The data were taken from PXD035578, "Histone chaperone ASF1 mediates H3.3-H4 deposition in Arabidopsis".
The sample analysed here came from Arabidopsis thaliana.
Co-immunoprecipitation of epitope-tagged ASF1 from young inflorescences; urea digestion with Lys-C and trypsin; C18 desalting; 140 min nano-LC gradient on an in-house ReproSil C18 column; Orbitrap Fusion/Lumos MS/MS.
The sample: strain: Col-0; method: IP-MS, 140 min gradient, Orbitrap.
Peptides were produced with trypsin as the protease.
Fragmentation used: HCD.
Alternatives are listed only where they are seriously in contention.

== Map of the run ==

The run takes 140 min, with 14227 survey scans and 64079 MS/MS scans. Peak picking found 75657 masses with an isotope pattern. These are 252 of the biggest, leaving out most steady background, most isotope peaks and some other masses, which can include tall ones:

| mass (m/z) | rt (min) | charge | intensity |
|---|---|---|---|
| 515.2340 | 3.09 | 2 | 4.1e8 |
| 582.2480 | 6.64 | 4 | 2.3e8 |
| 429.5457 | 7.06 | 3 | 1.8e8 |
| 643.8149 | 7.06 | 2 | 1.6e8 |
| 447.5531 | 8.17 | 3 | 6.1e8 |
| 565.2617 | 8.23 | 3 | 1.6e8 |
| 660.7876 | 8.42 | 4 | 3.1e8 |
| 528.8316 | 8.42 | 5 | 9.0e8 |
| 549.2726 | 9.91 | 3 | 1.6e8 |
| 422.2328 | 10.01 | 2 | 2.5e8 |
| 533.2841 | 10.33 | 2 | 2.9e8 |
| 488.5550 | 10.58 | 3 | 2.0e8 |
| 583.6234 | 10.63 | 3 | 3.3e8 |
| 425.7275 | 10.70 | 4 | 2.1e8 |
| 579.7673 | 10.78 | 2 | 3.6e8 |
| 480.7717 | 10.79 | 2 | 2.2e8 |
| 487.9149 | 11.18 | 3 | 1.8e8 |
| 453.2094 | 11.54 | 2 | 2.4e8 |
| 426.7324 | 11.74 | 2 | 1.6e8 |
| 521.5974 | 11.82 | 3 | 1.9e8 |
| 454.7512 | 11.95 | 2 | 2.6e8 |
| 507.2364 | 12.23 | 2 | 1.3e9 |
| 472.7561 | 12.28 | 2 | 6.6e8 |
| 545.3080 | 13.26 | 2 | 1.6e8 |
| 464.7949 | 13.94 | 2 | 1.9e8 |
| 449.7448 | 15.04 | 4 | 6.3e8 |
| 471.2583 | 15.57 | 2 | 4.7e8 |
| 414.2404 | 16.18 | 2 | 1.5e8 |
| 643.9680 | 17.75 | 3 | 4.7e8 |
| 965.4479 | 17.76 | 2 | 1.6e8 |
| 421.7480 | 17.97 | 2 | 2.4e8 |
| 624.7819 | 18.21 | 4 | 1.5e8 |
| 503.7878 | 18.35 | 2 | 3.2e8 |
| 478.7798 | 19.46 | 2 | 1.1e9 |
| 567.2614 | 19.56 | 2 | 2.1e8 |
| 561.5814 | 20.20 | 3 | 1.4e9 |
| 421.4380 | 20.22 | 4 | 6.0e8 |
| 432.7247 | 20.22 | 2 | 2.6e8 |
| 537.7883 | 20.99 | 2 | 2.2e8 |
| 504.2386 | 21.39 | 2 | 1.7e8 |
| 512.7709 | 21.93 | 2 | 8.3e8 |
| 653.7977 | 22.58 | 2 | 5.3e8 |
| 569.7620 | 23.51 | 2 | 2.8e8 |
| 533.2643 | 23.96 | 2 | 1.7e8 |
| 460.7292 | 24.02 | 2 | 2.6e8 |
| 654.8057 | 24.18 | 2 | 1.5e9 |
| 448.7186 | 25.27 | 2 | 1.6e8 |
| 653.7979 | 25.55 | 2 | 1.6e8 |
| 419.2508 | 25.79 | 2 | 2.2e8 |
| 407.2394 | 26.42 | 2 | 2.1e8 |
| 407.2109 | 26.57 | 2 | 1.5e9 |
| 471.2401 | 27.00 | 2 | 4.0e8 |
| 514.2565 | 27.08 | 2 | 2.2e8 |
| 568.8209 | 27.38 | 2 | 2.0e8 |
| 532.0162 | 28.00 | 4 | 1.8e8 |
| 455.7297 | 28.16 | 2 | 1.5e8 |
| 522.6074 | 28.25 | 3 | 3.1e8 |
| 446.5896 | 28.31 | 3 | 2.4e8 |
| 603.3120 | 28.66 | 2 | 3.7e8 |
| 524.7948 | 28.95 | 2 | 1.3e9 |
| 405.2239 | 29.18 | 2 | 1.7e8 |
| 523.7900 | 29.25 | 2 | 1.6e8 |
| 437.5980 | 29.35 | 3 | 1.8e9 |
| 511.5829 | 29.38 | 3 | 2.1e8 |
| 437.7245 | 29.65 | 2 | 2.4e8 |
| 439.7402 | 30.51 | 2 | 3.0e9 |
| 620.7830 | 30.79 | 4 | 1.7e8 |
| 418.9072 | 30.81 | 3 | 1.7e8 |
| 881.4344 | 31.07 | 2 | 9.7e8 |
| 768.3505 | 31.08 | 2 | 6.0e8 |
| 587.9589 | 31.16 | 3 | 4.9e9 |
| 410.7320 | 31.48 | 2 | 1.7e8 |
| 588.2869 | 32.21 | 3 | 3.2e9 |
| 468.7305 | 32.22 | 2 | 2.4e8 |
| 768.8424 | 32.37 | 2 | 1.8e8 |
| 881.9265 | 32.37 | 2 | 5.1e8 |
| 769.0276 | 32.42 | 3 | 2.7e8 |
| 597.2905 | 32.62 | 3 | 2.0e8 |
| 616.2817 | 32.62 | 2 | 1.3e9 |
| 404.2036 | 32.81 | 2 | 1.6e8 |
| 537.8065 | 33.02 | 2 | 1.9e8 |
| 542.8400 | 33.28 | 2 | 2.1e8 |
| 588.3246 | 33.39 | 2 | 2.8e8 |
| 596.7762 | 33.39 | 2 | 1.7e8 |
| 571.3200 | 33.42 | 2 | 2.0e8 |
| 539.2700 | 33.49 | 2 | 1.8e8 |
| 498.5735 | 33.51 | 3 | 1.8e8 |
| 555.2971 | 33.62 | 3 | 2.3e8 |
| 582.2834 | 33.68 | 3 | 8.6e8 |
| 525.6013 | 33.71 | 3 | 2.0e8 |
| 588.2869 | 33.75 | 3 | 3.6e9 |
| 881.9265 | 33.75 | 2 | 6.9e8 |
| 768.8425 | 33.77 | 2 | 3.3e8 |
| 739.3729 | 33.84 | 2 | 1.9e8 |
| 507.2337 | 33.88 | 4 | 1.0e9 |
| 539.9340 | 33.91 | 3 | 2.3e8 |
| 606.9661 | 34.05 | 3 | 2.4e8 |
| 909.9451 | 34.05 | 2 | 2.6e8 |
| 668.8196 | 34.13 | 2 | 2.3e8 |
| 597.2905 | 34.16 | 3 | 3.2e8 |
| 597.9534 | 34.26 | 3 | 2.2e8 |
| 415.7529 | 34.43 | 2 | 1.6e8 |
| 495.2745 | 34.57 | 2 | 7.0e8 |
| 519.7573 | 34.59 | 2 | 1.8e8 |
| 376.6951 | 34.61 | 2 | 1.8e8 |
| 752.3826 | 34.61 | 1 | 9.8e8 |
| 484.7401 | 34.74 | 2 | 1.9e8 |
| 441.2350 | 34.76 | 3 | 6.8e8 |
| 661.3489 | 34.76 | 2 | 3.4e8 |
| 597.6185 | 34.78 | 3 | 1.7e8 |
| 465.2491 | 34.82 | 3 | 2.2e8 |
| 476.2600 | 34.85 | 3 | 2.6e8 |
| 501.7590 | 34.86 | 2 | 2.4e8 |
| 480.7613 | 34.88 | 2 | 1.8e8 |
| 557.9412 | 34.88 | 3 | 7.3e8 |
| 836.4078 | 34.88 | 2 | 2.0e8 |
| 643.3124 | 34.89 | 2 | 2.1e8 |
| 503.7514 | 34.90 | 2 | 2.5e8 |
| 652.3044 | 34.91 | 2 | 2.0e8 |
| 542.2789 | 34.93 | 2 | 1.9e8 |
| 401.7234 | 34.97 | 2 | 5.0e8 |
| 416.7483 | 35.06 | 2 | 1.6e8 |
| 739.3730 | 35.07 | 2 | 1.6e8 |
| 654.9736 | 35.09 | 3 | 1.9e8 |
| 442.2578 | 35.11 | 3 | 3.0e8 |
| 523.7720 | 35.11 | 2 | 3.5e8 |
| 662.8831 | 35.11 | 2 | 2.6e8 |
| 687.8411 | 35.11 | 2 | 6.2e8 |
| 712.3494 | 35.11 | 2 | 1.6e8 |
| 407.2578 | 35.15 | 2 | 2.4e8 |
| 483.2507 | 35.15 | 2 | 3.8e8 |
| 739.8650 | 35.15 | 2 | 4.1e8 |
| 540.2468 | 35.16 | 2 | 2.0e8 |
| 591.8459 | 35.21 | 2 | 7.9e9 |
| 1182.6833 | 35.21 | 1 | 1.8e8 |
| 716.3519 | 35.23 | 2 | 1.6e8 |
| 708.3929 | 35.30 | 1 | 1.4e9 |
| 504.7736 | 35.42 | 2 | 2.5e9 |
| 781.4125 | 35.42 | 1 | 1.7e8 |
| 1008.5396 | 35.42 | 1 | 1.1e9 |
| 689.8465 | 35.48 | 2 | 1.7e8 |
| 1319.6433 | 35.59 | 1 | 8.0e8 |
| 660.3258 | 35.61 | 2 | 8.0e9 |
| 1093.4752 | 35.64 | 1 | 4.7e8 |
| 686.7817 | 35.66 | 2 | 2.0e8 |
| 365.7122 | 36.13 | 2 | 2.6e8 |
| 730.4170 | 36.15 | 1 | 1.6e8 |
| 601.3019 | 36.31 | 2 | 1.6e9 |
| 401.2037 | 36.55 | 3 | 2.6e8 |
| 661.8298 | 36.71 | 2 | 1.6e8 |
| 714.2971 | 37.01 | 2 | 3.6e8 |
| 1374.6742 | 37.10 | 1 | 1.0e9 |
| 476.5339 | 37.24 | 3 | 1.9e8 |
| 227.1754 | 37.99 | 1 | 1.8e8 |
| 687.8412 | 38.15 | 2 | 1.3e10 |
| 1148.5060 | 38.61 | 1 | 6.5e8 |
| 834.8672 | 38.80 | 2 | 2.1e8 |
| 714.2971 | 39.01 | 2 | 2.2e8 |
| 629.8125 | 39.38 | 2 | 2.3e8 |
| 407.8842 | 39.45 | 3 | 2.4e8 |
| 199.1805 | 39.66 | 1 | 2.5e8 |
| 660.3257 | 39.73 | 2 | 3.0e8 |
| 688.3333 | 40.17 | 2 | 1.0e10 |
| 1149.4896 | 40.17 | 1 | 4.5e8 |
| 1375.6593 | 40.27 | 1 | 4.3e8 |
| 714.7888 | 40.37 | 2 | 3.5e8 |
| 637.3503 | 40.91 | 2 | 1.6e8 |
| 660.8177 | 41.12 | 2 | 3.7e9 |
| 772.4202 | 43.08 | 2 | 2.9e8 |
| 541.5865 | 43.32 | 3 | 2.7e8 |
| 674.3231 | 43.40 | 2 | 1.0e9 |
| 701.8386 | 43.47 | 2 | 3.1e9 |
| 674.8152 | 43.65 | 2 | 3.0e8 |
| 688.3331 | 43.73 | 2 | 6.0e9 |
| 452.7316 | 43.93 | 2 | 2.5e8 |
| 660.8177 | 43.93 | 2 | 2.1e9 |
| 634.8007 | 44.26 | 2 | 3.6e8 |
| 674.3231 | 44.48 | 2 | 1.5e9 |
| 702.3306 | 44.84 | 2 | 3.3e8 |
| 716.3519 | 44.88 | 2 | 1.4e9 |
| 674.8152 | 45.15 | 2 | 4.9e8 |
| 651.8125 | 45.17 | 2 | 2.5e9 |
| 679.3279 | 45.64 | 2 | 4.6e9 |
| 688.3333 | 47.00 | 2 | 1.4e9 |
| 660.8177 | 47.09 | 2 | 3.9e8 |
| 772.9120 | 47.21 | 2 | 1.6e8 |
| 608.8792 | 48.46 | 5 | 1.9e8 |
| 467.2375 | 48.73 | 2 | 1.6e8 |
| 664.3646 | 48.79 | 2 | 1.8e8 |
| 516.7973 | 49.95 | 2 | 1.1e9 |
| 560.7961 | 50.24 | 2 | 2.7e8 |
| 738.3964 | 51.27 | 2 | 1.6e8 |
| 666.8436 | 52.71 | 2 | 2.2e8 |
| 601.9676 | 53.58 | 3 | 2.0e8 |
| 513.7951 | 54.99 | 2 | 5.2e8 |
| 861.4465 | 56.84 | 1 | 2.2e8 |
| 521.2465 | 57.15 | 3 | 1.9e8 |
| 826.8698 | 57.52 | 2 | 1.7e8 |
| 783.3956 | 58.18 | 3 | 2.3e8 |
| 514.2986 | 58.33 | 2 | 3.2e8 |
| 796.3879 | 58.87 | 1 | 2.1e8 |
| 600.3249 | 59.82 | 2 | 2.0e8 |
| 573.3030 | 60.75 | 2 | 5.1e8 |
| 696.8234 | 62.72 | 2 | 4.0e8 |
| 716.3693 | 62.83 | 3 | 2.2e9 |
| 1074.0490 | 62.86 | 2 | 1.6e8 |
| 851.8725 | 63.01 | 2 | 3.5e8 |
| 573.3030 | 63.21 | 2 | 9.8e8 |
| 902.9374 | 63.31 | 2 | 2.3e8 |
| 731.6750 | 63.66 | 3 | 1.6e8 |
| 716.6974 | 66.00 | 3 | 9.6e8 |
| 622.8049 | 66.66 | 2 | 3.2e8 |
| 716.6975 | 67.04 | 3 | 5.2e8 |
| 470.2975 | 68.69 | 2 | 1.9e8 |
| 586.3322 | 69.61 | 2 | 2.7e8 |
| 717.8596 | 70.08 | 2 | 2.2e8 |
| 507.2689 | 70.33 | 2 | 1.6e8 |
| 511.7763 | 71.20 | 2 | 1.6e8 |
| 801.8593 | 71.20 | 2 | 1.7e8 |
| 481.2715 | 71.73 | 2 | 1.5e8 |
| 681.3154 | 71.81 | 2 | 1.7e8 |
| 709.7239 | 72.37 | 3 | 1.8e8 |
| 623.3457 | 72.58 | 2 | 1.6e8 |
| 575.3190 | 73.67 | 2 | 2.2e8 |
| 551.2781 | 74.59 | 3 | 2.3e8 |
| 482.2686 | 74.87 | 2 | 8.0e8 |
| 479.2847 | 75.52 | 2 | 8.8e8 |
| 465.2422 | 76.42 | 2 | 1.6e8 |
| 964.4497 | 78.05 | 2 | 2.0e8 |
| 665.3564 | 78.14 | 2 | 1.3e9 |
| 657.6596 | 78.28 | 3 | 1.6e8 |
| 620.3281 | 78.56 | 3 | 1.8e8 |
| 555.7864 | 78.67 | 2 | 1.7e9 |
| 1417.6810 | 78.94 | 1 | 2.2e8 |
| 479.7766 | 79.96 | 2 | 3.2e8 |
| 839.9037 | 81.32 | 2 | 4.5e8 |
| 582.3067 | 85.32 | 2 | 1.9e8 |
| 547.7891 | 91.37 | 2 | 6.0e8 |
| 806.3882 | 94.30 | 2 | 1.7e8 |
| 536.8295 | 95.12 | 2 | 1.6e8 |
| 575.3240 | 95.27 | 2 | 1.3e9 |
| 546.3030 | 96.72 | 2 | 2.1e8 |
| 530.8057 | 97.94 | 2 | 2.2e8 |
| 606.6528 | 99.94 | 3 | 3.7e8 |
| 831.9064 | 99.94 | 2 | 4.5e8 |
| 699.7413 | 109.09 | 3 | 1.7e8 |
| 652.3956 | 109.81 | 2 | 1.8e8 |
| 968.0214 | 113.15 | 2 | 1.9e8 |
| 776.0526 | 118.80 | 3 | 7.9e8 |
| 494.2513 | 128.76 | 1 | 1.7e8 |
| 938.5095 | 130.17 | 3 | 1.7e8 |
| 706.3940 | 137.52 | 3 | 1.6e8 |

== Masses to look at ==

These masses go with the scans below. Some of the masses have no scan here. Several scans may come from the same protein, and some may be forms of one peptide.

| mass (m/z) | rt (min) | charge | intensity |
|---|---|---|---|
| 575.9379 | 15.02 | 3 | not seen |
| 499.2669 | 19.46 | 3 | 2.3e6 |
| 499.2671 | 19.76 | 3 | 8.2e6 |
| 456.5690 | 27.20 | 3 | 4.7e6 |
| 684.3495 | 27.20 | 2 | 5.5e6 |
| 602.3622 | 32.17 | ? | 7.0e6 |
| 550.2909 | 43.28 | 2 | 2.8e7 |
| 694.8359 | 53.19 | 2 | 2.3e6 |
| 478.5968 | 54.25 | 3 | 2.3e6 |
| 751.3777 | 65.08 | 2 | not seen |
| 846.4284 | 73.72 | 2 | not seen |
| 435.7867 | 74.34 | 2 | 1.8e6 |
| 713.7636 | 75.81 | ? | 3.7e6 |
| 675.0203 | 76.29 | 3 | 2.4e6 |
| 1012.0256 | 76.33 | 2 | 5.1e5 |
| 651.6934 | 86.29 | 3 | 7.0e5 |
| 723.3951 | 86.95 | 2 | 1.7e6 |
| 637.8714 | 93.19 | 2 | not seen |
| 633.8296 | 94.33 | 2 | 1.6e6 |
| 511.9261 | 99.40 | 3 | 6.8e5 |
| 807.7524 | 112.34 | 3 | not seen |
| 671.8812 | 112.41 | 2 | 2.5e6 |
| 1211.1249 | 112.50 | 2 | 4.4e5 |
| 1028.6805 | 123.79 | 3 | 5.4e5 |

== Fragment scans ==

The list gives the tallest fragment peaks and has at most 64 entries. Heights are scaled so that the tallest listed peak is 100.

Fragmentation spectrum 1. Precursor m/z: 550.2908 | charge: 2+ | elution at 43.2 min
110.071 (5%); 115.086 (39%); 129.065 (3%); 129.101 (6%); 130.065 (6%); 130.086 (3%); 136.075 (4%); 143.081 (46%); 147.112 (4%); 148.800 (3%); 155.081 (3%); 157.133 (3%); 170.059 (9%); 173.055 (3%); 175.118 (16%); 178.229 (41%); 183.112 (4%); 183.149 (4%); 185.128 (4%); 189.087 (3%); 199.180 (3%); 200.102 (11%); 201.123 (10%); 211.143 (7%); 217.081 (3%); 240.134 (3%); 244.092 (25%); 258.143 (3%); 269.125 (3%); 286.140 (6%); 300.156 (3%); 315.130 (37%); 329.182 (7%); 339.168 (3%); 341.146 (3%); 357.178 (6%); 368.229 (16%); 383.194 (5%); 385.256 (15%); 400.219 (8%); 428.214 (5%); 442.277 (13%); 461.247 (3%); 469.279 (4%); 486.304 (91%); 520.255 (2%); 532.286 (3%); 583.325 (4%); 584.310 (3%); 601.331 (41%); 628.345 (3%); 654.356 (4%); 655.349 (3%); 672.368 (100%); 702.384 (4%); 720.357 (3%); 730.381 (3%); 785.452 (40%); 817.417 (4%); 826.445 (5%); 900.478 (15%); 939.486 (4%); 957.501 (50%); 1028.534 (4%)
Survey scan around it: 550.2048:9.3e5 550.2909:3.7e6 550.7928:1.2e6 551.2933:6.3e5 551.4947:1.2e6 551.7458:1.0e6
Annotated peaks:
115.086  a2
129.065  internal AG
143.081  b2
157.133  internal IA-CO
173.055  internal GD
175.118  y1
183.149  internal PL-CO
185.128  internal IA
189.087  internal DT-CO
200.102  b3
211.143  internal PL
217.081  internal DT
244.092  internal AGD
286.140  internal GDI
300.156  internal DIA
315.130  b4
357.178  internal AGDI
368.229  y3-NH3
385.256  y3
400.219  a5
428.214  b5
469.279  y4-NH3
486.304  y4
583.325  y5-H2O
601.331  y5
654.356  y6-H2O
672.368  y6
785.452  y7
900.478  y8
939.486  y9-H2O
957.501  y9
1028.534  y10
First choice: AAGDIADTPLR
ID confidence: 99%

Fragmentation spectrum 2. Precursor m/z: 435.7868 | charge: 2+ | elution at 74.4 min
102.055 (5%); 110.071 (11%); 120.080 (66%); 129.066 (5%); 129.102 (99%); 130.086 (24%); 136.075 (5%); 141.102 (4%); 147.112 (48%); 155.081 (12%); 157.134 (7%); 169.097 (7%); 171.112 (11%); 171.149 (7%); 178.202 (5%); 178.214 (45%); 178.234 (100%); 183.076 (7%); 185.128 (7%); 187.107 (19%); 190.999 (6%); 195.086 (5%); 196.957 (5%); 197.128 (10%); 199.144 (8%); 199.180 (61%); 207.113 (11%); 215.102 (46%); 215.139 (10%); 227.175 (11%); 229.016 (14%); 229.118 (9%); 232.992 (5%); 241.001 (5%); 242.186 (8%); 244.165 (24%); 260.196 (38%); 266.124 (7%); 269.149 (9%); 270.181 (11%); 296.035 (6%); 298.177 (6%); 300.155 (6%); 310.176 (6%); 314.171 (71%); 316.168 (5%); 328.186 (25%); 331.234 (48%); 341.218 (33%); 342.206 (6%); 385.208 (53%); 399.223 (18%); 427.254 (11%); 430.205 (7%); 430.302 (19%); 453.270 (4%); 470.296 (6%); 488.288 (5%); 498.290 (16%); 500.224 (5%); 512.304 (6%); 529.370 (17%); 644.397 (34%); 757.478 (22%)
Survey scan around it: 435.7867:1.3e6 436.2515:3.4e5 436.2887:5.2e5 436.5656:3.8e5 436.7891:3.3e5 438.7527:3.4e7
Annotated peaks:
129.102  y1-H2O
130.086  y1-NH3
147.112  y1
199.180  a2
227.175  b2
242.186  y2-H2O
260.196  y2
270.181  internal VVA
314.171  internal DVV
328.186  internal LDV
331.234  y3
342.206  b3
385.208  internal DVVA
427.254  internal LDVV
430.302  y4
529.370  y5
644.397  y6
757.478  y7
First choice: LLDVVAIK
ID confidence: 30%
Could also be: ILDVVALK - 30%; LLDVVALK - 30%
These differ only by I and L, which have the same mass.

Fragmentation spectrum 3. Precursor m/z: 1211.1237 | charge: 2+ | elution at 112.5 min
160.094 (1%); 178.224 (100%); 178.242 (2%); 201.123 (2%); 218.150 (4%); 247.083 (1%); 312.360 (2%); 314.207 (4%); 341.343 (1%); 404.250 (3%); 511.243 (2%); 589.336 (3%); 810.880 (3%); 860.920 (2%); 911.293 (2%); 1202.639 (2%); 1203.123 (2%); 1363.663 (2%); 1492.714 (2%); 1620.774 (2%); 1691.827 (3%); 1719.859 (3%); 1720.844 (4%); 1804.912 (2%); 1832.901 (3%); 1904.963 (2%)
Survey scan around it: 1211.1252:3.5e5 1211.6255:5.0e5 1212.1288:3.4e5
Annotated peaks:
201.123  b2
218.150  y2
314.207  b3
404.250  y4
589.336  y6
810.880  b13(2+)
1363.663  b11
1492.714  b12
1620.774  b13
1719.859  b14
1832.901  b15
First choice: SLLLDC(+57.02)LYNRDEQVIANSVAK
ID confidence: 90%

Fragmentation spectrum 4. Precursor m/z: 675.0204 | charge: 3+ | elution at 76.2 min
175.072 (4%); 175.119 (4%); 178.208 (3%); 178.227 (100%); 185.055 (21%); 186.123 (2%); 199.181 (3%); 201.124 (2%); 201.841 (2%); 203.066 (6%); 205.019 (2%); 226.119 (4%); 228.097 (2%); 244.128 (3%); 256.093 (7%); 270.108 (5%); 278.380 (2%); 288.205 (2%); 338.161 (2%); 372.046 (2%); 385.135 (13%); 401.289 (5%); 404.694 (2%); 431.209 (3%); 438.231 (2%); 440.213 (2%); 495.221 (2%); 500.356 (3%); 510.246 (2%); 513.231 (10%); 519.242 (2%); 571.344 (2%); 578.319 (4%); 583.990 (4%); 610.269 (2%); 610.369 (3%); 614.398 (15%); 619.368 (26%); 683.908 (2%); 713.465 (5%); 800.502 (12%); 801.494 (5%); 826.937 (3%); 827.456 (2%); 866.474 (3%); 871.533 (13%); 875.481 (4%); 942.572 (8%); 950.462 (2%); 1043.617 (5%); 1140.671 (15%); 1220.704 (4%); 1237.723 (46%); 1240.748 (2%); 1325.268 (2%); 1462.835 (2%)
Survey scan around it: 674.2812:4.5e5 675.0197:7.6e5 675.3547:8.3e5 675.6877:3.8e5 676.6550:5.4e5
Annotated peaks:
175.072  a2
175.119  y1
185.055  b2-H2O
203.066  b2
226.119  internal APG
244.128  internal DK
256.093  b3-H2O
270.108  internal PGD
288.205  y2
385.135  internal PGDD
401.289  y3
438.231  internal DKPP
500.356  y4
513.231  internal PGDDK
583.990  y17(3+)
610.369  y12-H2O(2+)
614.398  y5
619.368  y12(2+)
713.465  y6
800.502  y7
866.474  y17-H2O(2+)
871.533  y8
875.481  y17(2+)
942.572  y9
1043.617  y10
1140.671  y11
1220.704  y12-NH3
1237.723  y12
1462.835  y14-H2O
First choice: DSAPGDDKPPTAASVNVLLR
ID confidence: 99%

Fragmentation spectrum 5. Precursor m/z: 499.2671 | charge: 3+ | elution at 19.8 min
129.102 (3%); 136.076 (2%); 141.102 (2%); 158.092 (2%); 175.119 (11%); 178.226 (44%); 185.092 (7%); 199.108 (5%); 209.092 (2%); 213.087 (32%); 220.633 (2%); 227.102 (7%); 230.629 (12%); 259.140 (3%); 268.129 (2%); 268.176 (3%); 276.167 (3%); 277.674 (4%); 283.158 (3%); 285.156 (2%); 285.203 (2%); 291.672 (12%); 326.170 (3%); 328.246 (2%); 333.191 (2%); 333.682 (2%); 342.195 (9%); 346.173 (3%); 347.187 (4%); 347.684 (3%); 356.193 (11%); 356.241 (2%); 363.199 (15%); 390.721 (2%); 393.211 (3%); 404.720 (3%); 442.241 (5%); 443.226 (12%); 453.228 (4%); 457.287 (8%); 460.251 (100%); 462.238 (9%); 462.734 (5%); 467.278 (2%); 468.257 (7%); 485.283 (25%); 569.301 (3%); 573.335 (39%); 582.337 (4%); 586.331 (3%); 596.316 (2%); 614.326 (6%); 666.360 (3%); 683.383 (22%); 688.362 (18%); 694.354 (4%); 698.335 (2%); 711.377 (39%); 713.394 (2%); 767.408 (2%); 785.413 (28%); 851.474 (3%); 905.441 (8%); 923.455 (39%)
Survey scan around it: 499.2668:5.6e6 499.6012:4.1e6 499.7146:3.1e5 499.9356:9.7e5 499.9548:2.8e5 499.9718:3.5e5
Annotated peaks:
158.092  y1-NH3
175.119  y1
185.092  internal PS
199.108  internal EP-CO
209.092  internal EP-H2O
213.087  internal PD
227.102  internal EP
230.629  y4(2+)
259.140  y2-NH3
268.176  b2-NH3
276.167  y2
283.158  b5-NH3(2+)
285.203  b2
291.672  b5(2+)
326.170  internal PDI
328.246  a3
346.173  y3-NH3
347.187  b6-H2O(2+)
356.193  b6(2+)
356.241  b3
363.199  y3
393.211  y7(2+)
404.720  b7(2+)
442.241  y4-H2O
443.226  y4-NH3
453.228  b8-H2O(2+)
457.287  a4
460.251  y4
468.257  b4-NH3
485.283  b4
573.335  y5
582.337  b5
683.383  a6
688.362  y6
694.354  b6-NH3
711.377  b6
767.408  y7-H2O
785.413  y7
905.441  b8-H2O
923.455  b8
First choice: KRAEPEPDIPSTR
ID confidence: 99%

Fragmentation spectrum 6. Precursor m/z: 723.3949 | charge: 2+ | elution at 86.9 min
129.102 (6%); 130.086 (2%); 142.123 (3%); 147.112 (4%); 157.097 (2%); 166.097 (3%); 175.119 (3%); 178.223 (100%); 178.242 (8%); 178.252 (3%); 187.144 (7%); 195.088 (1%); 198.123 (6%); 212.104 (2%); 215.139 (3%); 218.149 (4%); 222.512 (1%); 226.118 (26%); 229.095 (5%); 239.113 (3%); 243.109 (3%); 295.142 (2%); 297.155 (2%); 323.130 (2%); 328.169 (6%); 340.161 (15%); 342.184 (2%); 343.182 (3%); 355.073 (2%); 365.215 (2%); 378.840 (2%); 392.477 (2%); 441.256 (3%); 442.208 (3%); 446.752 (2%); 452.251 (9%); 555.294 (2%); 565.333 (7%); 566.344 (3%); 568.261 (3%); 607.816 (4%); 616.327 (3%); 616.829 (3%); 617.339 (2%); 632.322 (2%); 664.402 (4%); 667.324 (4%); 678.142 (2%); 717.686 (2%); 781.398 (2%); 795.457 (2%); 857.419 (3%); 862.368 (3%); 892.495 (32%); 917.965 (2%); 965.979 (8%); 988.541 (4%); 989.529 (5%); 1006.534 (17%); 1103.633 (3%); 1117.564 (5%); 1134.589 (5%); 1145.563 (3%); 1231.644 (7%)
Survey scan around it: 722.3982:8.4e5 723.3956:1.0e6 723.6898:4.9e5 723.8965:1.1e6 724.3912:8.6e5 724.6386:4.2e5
Annotated peaks:
129.102  y1-H2O
130.086  y1-NH3
147.112  y1
187.144  a2
215.139  b2
218.149  y2
328.169  internal PMV
340.161  internal PQN
365.215  y3
442.208  internal NPMV
446.752  y8(2+)
452.251  y4
565.333  y5
607.816  y11-NH3(2+)
616.327  y11(2+)
616.829  y11(2+) 13C
664.402  y6
667.324  internal PQNPMV
892.495  y8
1006.534  y9
1117.564  y10-NH3
1134.589  y10
1231.644  y11
First choice: ITPQNPMVISFAK
ID confidence: 99%

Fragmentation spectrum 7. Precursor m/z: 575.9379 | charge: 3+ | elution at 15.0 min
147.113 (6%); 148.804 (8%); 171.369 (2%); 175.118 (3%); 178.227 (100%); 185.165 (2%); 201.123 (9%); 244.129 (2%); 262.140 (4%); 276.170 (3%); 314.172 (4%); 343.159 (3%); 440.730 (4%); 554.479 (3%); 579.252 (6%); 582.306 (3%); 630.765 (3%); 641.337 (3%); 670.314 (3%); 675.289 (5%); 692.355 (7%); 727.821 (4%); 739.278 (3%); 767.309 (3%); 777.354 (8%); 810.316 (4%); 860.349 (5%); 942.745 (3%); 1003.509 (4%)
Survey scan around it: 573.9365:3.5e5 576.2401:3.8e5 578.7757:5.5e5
Annotated peaks:
175.118  y1
440.730  y7(2+)
670.314  y11(2+)
727.821  b13(2+)
777.354  y13(2+)
First choice: ATVDEQSDRPSMHPR
ID confidence: 90%

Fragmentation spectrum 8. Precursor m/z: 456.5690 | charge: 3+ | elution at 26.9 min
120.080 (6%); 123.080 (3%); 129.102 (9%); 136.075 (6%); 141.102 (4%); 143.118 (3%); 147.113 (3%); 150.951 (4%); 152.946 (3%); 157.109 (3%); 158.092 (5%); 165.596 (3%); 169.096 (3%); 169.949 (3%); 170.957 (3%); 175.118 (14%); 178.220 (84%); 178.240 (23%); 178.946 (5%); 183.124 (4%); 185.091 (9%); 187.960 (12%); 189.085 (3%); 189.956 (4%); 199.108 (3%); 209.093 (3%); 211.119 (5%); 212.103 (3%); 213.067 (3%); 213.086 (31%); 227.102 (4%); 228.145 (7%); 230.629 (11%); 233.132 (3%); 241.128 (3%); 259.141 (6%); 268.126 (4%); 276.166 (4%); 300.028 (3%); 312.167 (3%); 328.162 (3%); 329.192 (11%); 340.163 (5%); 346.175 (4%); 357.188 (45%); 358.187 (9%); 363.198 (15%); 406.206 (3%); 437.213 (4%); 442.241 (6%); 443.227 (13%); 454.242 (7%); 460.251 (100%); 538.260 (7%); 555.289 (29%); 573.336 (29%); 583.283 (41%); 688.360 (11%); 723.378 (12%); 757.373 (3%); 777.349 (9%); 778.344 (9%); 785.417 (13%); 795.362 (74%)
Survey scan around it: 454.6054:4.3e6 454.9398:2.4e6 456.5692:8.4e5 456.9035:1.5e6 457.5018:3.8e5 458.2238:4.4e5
Relative to scan 5, this peptide measures about 128.09 Da lighter. The peaks in common include scan 5's y1, y2, y3, y4, y4(2+), y5, y6 and y7. Shifted by that mass: scan 5's b3 to 228.145 (b2 here), b4 to 357.188 (b3 here), b5 to 454.242 (b4 here), b6 to 583.283 (b5 here), b8 to 795.362 (b7 here).
Annotated peaks:
157.109  y1-H2O
158.092  y1-NH3
175.118  y1
185.091  internal PS
189.085  internal ST
199.108  internal EP-CO
209.093  internal EP-H2O
211.119  b2-NH3
213.086  internal PD
227.102  internal EP
228.145  b2
230.629  y4(2+)
259.141  y2-NH3
276.166  y2
329.192  a3
340.163  b3-NH3
346.175  y3-NH3
357.188  b3
363.198  y3
437.213  b4-NH3
442.241  y4-H2O
443.227  y4-NH3
454.242  b4
460.251  y4
538.260  b10-NH3(2+)
555.289  a5
573.336  y5
583.283  b5
688.360  y6
777.349  b7-H2O
778.344  b7-NH3
785.417  y7
795.362  b7
First choice: RAEPEPDIPSTR
ID confidence: 99%

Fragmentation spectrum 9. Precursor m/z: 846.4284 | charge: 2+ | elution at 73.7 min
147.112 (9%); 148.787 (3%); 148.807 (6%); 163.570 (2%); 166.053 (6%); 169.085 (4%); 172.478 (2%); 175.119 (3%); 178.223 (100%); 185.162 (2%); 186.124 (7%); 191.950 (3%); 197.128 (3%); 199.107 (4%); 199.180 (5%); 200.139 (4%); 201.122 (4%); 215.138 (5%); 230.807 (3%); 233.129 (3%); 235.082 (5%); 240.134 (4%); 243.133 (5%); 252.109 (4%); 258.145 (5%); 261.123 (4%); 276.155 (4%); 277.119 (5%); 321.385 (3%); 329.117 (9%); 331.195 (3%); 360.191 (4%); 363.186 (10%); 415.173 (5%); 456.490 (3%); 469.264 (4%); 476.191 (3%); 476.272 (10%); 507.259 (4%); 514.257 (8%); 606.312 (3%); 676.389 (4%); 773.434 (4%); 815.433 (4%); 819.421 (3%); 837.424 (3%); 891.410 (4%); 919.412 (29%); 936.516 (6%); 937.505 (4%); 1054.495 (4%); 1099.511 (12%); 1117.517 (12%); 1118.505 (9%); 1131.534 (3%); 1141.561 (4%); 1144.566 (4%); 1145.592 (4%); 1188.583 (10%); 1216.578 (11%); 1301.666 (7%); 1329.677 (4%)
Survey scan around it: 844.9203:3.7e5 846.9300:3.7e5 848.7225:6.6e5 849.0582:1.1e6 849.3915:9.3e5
Annotated peaks:
147.112  y1
258.145  y2-H2O
276.155  y2
363.186  y3
476.272  y4
514.257  b4
676.389  y6
773.434  y7
837.424  precursor-H2O(2+)
919.412  b7
1099.511  b9-H2O
1117.517  b9
1188.583  a10
1216.578  b10
1301.666  a11
1329.677  b11
First choice: RLEDEFEPTVLSEK
ID confidence: 99%

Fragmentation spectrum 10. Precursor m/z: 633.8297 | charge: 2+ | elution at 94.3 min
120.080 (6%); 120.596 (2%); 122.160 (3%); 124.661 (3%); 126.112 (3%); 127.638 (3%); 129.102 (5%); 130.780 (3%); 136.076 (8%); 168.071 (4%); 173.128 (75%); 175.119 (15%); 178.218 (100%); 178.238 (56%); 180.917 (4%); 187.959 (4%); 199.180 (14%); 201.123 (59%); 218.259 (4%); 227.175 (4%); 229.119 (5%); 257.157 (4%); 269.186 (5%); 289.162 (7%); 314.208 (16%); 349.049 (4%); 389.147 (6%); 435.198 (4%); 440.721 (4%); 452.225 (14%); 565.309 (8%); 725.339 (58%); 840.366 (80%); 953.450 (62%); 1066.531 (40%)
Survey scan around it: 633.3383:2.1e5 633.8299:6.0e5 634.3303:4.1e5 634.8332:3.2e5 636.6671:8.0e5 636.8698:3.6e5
Annotated peaks:
136.076  imm(Y)
173.128  a2
175.119  y1
199.180  internal LL-CO
201.123  b2
227.175  internal LL
229.119  internal LD
289.162  y2
314.208  b3
389.147  internal LDC(+57.02)
435.198  y3-NH3
452.225  y3
565.309  y4
725.339  y5
840.366  y6
953.450  y7
1066.531  y8
First choice: SLLLDC(+57.02)LYNR
ID confidence: 99%

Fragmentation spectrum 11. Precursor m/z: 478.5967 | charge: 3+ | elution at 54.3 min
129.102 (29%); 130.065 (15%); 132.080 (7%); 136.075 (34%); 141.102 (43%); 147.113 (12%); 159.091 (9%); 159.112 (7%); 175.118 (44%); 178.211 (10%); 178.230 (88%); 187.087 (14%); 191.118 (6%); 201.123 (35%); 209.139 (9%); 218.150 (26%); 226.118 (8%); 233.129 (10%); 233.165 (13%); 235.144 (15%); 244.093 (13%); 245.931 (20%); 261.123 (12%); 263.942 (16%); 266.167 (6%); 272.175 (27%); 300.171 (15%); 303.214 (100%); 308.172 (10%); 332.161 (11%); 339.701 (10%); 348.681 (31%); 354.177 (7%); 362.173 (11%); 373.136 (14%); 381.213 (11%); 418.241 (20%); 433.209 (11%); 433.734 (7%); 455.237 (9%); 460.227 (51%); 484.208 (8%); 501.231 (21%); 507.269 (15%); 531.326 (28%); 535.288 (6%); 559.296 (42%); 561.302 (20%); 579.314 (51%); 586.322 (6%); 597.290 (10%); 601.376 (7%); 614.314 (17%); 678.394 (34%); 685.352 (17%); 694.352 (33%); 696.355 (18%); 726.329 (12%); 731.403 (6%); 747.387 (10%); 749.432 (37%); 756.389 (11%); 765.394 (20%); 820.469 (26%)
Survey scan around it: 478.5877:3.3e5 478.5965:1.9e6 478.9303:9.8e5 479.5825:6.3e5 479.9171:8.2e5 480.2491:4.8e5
Annotated peaks:
175.118  y1
226.118  b2-NH3
266.167  y4(2+)
303.214  y2
339.701  y5(2+)
354.177  b3-H2O
373.136  internal NEE
418.241  y3
484.208  b4-NH3
501.231  b4
531.326  y4
586.322  a5
597.290  b5-NH3
614.314  b5
678.394  y5
685.352  b6
749.432  y6
756.389  b7
820.469  y7
First choice: KNEEIAAFLDKR
ID confidence: 99%

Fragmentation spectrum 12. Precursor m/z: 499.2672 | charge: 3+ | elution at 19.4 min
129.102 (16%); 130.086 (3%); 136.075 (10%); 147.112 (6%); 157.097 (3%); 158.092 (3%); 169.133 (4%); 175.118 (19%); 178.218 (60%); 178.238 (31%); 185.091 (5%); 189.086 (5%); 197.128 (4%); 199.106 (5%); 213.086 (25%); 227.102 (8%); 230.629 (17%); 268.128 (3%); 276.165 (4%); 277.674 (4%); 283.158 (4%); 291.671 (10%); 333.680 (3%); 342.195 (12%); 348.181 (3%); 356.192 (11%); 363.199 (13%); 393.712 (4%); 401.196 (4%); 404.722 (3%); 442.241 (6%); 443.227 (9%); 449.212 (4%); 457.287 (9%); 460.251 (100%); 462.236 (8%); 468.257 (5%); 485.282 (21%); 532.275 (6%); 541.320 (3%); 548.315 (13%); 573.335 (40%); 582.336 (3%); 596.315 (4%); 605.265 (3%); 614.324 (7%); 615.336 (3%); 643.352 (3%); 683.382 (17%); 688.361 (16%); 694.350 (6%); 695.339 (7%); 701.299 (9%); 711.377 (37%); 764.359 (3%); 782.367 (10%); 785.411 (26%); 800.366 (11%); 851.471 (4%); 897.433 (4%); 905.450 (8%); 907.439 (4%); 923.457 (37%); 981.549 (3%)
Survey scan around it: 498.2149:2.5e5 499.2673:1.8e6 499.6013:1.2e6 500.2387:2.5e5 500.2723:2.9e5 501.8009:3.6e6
Same precursor as scan 5 and at about the same time. The peaks in common include that scan's y1, y2, y3, y4, y4(2+), y5, y6 and y7.
Annotated peaks:
157.097  internal PS-CO
158.092  y1-NH3
175.118  y1
185.091  internal PS
189.086  internal ST
199.106  internal EP-CO
213.086  internal PD
227.102  internal EP
230.629  y4(2+)
276.165  y2
283.158  b5-NH3(2+)
291.671  b5(2+)
356.192  b6(2+)
363.199  y3
404.722  b7(2+)
442.241  y4-H2O
443.227  y4-NH3
457.287  a4
460.251  y4
462.236  b8(2+)
468.257  b4-NH3
485.282  b4
573.335  y5
582.336  b5
683.382  a6
688.361  y6
694.350  b6-NH3
711.377  b6
785.411  y7
897.433  y8-NH3
905.450  b8-H2O
923.457  b8
First choice: KRAEPEPDIPSTR
ID confidence: 99%

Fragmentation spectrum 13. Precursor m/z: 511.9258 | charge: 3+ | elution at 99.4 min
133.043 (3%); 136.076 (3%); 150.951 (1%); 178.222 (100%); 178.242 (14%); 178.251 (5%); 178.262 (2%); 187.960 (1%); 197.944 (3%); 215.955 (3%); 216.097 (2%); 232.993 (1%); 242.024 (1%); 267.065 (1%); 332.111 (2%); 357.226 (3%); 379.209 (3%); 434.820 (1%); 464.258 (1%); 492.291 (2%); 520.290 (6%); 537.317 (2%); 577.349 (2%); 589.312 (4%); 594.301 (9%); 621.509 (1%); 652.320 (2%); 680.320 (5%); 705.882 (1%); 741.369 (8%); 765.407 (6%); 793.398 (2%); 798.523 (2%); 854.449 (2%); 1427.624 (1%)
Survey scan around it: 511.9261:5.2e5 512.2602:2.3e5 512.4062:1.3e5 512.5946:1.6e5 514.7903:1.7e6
Annotated peaks:
133.043  imm(C(cam))
136.076  imm(Y)
357.226  b3
379.209  y3
492.291  a4
520.290  b4
594.301  y5
652.320  a5
680.320  b5
741.369  y6
765.407  a6
793.398  b6
854.449  y7
First choice: RSLYC(+57.02)LFSQFGR
ID confidence: 99%

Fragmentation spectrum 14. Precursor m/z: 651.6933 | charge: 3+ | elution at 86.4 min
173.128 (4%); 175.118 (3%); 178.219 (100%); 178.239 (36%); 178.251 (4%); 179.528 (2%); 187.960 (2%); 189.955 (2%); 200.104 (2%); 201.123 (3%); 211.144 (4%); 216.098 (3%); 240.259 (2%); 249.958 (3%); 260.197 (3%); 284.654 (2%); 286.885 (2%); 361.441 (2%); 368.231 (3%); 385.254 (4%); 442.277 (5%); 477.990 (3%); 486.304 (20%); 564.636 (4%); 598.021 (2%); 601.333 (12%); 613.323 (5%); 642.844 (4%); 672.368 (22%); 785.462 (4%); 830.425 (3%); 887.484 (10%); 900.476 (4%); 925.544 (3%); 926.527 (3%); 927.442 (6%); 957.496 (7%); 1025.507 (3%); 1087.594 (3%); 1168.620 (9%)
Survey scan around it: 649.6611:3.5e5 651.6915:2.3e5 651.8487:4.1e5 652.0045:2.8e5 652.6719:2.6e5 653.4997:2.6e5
Against scan 1, the neutral mass is about 853.49 Da heavier. Recurring here: that scan's y1, y3, y4, y5, y6, y7, y8 and y9. Moved by the same mass: scan 1's b4 to 1168.620 (b12 here).
Annotated peaks:
175.118  y1
200.104  internal AAG
368.231  y3-NH3
385.254  y3
486.304  y4
601.333  y5
613.323  internal PLLSSD
672.368  y6
785.462  y7
900.476  y8
925.544  b9
957.496  y9
1168.620  b12
First choice: LKPLLSSDAAGDIADTPLR
ID confidence: 99%

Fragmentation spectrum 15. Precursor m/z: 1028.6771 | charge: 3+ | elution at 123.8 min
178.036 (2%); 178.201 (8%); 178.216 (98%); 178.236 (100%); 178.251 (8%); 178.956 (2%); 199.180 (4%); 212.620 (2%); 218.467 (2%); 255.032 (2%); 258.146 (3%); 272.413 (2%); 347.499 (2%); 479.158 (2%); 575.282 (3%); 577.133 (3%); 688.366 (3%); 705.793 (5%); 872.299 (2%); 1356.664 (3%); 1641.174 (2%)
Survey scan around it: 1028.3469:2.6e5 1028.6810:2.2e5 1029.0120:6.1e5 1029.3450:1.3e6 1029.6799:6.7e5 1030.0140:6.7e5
Annotated peaks: no assignments
First choice: unidentified

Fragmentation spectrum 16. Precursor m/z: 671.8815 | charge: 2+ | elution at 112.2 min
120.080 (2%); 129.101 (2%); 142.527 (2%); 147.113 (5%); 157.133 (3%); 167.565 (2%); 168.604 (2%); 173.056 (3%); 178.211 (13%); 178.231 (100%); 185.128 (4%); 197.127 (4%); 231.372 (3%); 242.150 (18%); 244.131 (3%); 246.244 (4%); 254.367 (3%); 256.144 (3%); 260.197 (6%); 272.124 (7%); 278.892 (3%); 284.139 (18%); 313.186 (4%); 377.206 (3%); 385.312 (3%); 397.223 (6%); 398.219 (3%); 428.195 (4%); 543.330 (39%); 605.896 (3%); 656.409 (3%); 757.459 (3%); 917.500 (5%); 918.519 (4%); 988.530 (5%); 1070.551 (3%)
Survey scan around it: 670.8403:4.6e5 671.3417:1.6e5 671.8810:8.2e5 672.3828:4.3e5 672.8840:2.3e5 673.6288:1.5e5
Annotated peaks:
129.101  y1-H2O
147.113  y1
242.150  b3
260.197  y2
397.223  internal IPW
543.330  y4
656.409  y5
757.459  y6
917.500  y7
988.530  y8
First choice: GAILAC(+57.02)TIPWIK
ID confidence: 99%

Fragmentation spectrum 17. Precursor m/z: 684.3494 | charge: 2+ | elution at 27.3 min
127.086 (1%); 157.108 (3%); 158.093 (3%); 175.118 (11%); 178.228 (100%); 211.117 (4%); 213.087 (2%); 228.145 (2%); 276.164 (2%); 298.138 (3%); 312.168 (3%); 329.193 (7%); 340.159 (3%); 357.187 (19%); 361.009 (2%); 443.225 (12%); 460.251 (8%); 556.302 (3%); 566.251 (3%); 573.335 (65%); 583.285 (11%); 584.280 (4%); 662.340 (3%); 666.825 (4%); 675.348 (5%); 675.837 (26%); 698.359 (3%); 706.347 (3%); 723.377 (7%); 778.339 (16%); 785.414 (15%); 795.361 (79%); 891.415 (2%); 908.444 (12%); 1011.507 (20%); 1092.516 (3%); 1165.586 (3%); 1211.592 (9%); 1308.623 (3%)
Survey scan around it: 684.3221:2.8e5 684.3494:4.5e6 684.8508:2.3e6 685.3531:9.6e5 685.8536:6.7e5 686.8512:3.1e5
Same neutral mass as scan 8, in a different charge state and at about the same time. The peaks in common include that scan's b3, b5, b7, y1, y2, y4, y5 and y7.
Annotated peaks:
157.108  y1-H2O
158.093  y1-NH3
175.118  y1
211.117  b2-NH3
213.087  internal PD
228.145  b2
276.164  y2
298.138  internal AEP
329.193  a3
340.159  b3-NH3
357.187  b3
443.225  y4-NH3
460.251  y4
566.251  b5-NH3
573.335  y5
583.285  b5
675.348  precursor-H2O(2+)
675.837  precursor-NH3(2+)
778.339  b7-NH3
785.414  y7
795.361  b7
891.415  b8-NH3
908.444  b8
1011.507  y9
1211.592  y11
First choice: RAEPEPDIPSTR
ID confidence: 99%

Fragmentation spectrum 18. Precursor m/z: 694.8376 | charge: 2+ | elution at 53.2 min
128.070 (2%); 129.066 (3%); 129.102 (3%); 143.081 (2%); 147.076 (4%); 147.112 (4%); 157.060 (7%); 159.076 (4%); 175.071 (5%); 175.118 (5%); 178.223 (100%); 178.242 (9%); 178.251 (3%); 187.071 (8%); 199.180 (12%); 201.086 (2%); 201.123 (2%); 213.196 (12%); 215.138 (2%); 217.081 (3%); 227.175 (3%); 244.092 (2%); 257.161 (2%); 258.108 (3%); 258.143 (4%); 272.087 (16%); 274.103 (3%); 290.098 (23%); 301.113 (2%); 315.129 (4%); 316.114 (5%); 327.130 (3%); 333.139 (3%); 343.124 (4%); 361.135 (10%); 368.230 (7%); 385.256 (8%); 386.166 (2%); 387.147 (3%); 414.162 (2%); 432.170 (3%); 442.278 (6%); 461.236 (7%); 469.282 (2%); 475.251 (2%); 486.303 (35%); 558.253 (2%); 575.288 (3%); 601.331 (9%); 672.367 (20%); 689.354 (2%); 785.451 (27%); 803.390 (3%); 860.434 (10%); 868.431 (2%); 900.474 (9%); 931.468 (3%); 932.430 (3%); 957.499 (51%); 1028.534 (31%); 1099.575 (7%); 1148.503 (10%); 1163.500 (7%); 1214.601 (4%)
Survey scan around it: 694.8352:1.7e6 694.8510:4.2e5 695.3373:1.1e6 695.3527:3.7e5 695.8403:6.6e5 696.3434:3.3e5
Compared with scan 1, the neutral mass is about 289.09 Da heavier. The peaks in common include scan 1's y3, y4, y5, y6, y7, y8, y9 and y10. Moved by the same mass: that scan's b2 to 432.170 (b5 here).
Annotated peaks:
129.066  internal AG
143.081  internal AA
147.076  a2
157.060  b2-H2O
159.076  internal DA-CO
175.071  b2
175.118  y1
187.071  internal DA
217.081  internal DT
244.092  internal AGD
258.108  internal DAA
272.087  b3-H2O
274.103  internal SDA
290.098  b3
315.129  internal DAAG
333.139  a4
343.124  b4-H2O
361.135  b4
368.230  y3-NH3
385.256  y3
414.162  b5-H2O
432.170  b5
486.303  y4
601.331  y5
672.367  y6
785.451  y7
900.474  y8
957.499  y9
1028.534  y10
1099.575  y11
1214.601  y12
First choice: SSDAAGDIADTPLR
ID confidence: 99%

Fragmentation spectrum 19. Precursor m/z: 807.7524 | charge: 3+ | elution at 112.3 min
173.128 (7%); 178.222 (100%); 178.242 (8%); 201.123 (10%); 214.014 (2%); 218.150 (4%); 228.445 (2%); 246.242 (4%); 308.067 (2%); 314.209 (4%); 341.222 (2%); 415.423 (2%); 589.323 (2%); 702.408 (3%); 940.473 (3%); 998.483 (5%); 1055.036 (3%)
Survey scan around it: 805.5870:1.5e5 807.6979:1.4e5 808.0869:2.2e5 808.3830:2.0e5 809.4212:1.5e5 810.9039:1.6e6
Same neutral mass as scan 3, at another charge and at about the same time. Shared peaks include scan 3's b2, b3, y2 and y6.
Annotated peaks:
173.128  a2
201.123  b2
218.150  y2
314.209  b3
589.323  y6
702.408  y7
940.473  y16(2+)
First choice: SLLLDC(+57.02)LYNRDEQVIANSVAK
ID confidence: 90%

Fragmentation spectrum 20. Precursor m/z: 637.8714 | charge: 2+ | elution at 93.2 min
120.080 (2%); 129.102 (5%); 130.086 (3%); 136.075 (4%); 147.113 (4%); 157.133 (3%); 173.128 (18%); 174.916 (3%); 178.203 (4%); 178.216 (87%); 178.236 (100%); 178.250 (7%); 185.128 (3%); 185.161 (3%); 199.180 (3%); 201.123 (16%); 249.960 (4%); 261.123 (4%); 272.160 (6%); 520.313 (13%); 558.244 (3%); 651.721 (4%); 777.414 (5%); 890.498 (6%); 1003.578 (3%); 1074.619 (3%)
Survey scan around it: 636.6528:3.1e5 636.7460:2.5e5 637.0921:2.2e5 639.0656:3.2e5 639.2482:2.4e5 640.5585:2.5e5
Annotated peaks:
129.102  y1-H2O
130.086  y1-NH3
136.075  imm(Y)
147.113  y1
173.128  a2
201.123  b2
272.160  b3
520.313  y4
777.414  y6
890.498  y7
1003.578  y8
1074.619  y9
First choice: SLALLEQPYIK
ID confidence: 99%

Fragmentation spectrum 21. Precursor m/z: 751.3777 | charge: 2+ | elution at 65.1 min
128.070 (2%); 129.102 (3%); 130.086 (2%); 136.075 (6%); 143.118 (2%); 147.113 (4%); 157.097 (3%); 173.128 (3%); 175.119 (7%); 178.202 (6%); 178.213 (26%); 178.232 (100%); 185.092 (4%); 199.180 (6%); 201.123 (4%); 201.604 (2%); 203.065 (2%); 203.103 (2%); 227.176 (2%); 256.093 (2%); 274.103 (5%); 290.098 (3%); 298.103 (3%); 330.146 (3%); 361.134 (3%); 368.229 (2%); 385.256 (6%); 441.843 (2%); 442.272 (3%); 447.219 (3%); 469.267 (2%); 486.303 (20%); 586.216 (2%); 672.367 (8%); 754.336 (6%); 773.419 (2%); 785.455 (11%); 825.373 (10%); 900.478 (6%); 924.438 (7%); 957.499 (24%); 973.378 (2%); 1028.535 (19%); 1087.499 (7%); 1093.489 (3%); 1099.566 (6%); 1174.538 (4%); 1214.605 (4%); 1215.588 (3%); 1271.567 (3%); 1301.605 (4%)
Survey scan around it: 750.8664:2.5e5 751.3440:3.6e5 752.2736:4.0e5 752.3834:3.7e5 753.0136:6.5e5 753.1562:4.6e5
Relative to scan 18, the neutral mass is about 113.08 Da heavier. The peaks in common include scan 18's y4, y6, y7, y8, y9, y10, y11 and y12.
Annotated peaks:
173.128  a2
175.119  y1
201.123  b2
256.093  internal SDA-H2O
274.103  internal SDA
290.098  internal SSD
361.134  internal SSDA
368.229  y3-NH3
385.256  y3
486.303  y4
672.367  y6
785.455  y7
900.478  y8
957.499  y9
1028.535  y10
1099.566  y11
1214.605  y12
First choice: LSSDAAGDIADTPLR
ID confidence: 99%

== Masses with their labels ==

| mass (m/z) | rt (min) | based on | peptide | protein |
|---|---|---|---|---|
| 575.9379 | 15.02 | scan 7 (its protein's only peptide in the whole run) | ATVDEQSDRPSMHPR | PAT07 (rests on one peptide) |
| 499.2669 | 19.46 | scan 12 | KRAEPEPDIPSTR | PCP1 |
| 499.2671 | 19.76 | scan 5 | KRAEPEPDIPSTR | PCP1 |
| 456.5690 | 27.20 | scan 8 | RAEPEPDIPSTR | PCP1 |
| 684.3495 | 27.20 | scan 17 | RAEPEPDIPSTR | PCP1 |
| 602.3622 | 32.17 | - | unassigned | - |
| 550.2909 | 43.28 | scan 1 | AAGDIADTPLR | PCP1 |
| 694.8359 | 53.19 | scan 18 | SSDAAGDIADTPLR | PCP1 |
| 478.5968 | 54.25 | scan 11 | KNEEIAAFLDKR | PETs |
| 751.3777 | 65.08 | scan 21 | LSSDAAGDIADTPLR | PCP1 |
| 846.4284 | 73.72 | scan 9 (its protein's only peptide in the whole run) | RLEDEFEPTVLSEK | SPT6 (rests on one peptide) |
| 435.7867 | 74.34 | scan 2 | LLDVVAIK (I or L uncertain) | U2B'' (or a close relative) |
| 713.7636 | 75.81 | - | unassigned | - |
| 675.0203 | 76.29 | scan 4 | DSAPGDDKPPTAASVNVLLR | PCP1 |
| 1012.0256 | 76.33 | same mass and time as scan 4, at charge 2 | DSAPGDDKPPTAASVNVLLR | PCP1 |
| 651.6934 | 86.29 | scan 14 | LKPLLSSDAAGDIADTPLR | PCP1 |
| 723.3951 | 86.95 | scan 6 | ITPQNPMVISFAK | U2B'' |
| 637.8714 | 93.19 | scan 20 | SLALLEQPYIK | PETs |
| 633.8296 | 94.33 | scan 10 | SLLLDC(+57.02)LYNR | PCP1 |
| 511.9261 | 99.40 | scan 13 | RSLYC(+57.02)LFSQFGR | U2B'' (or a close relative) |
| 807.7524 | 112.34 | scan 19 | SLLLDC(+57.02)LYNRDEQVIANSVAK | PCP1 |
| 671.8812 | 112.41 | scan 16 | GAILAC(+57.02)TIPWIK | PCP1 |
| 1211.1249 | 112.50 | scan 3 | SLLLDC(+57.02)LYNRDEQVIANSVAK | PCP1 |
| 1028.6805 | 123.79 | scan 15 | unassigned | - |

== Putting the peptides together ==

- Scans 1, 3, 4, 5, 8, 10, 12, 14, 16, 17, 18, 19 and 21: 10 peptides of WD repeat protein (PCP1, Q8L403). These scans cover residues 6-24, 34-46, 91-110, 119-139 and 160-171 of its 278 residues.
- Scans 2, 6 and 13: 3 peptides of U2 small nuclear ribonucleoprotein B'' (U2B'', O22922). These scans cover residues 28-47 and 219-231 of its 232 residues. 2 of the peptides could also come from a close relative.
- Scans 11 and 20: 2 peptides of Polyprotein of EF-Ts, chloroplastic (PETs, Q9SZD6). These scans cover residues 347-358 and 670-680 of its 953 residues.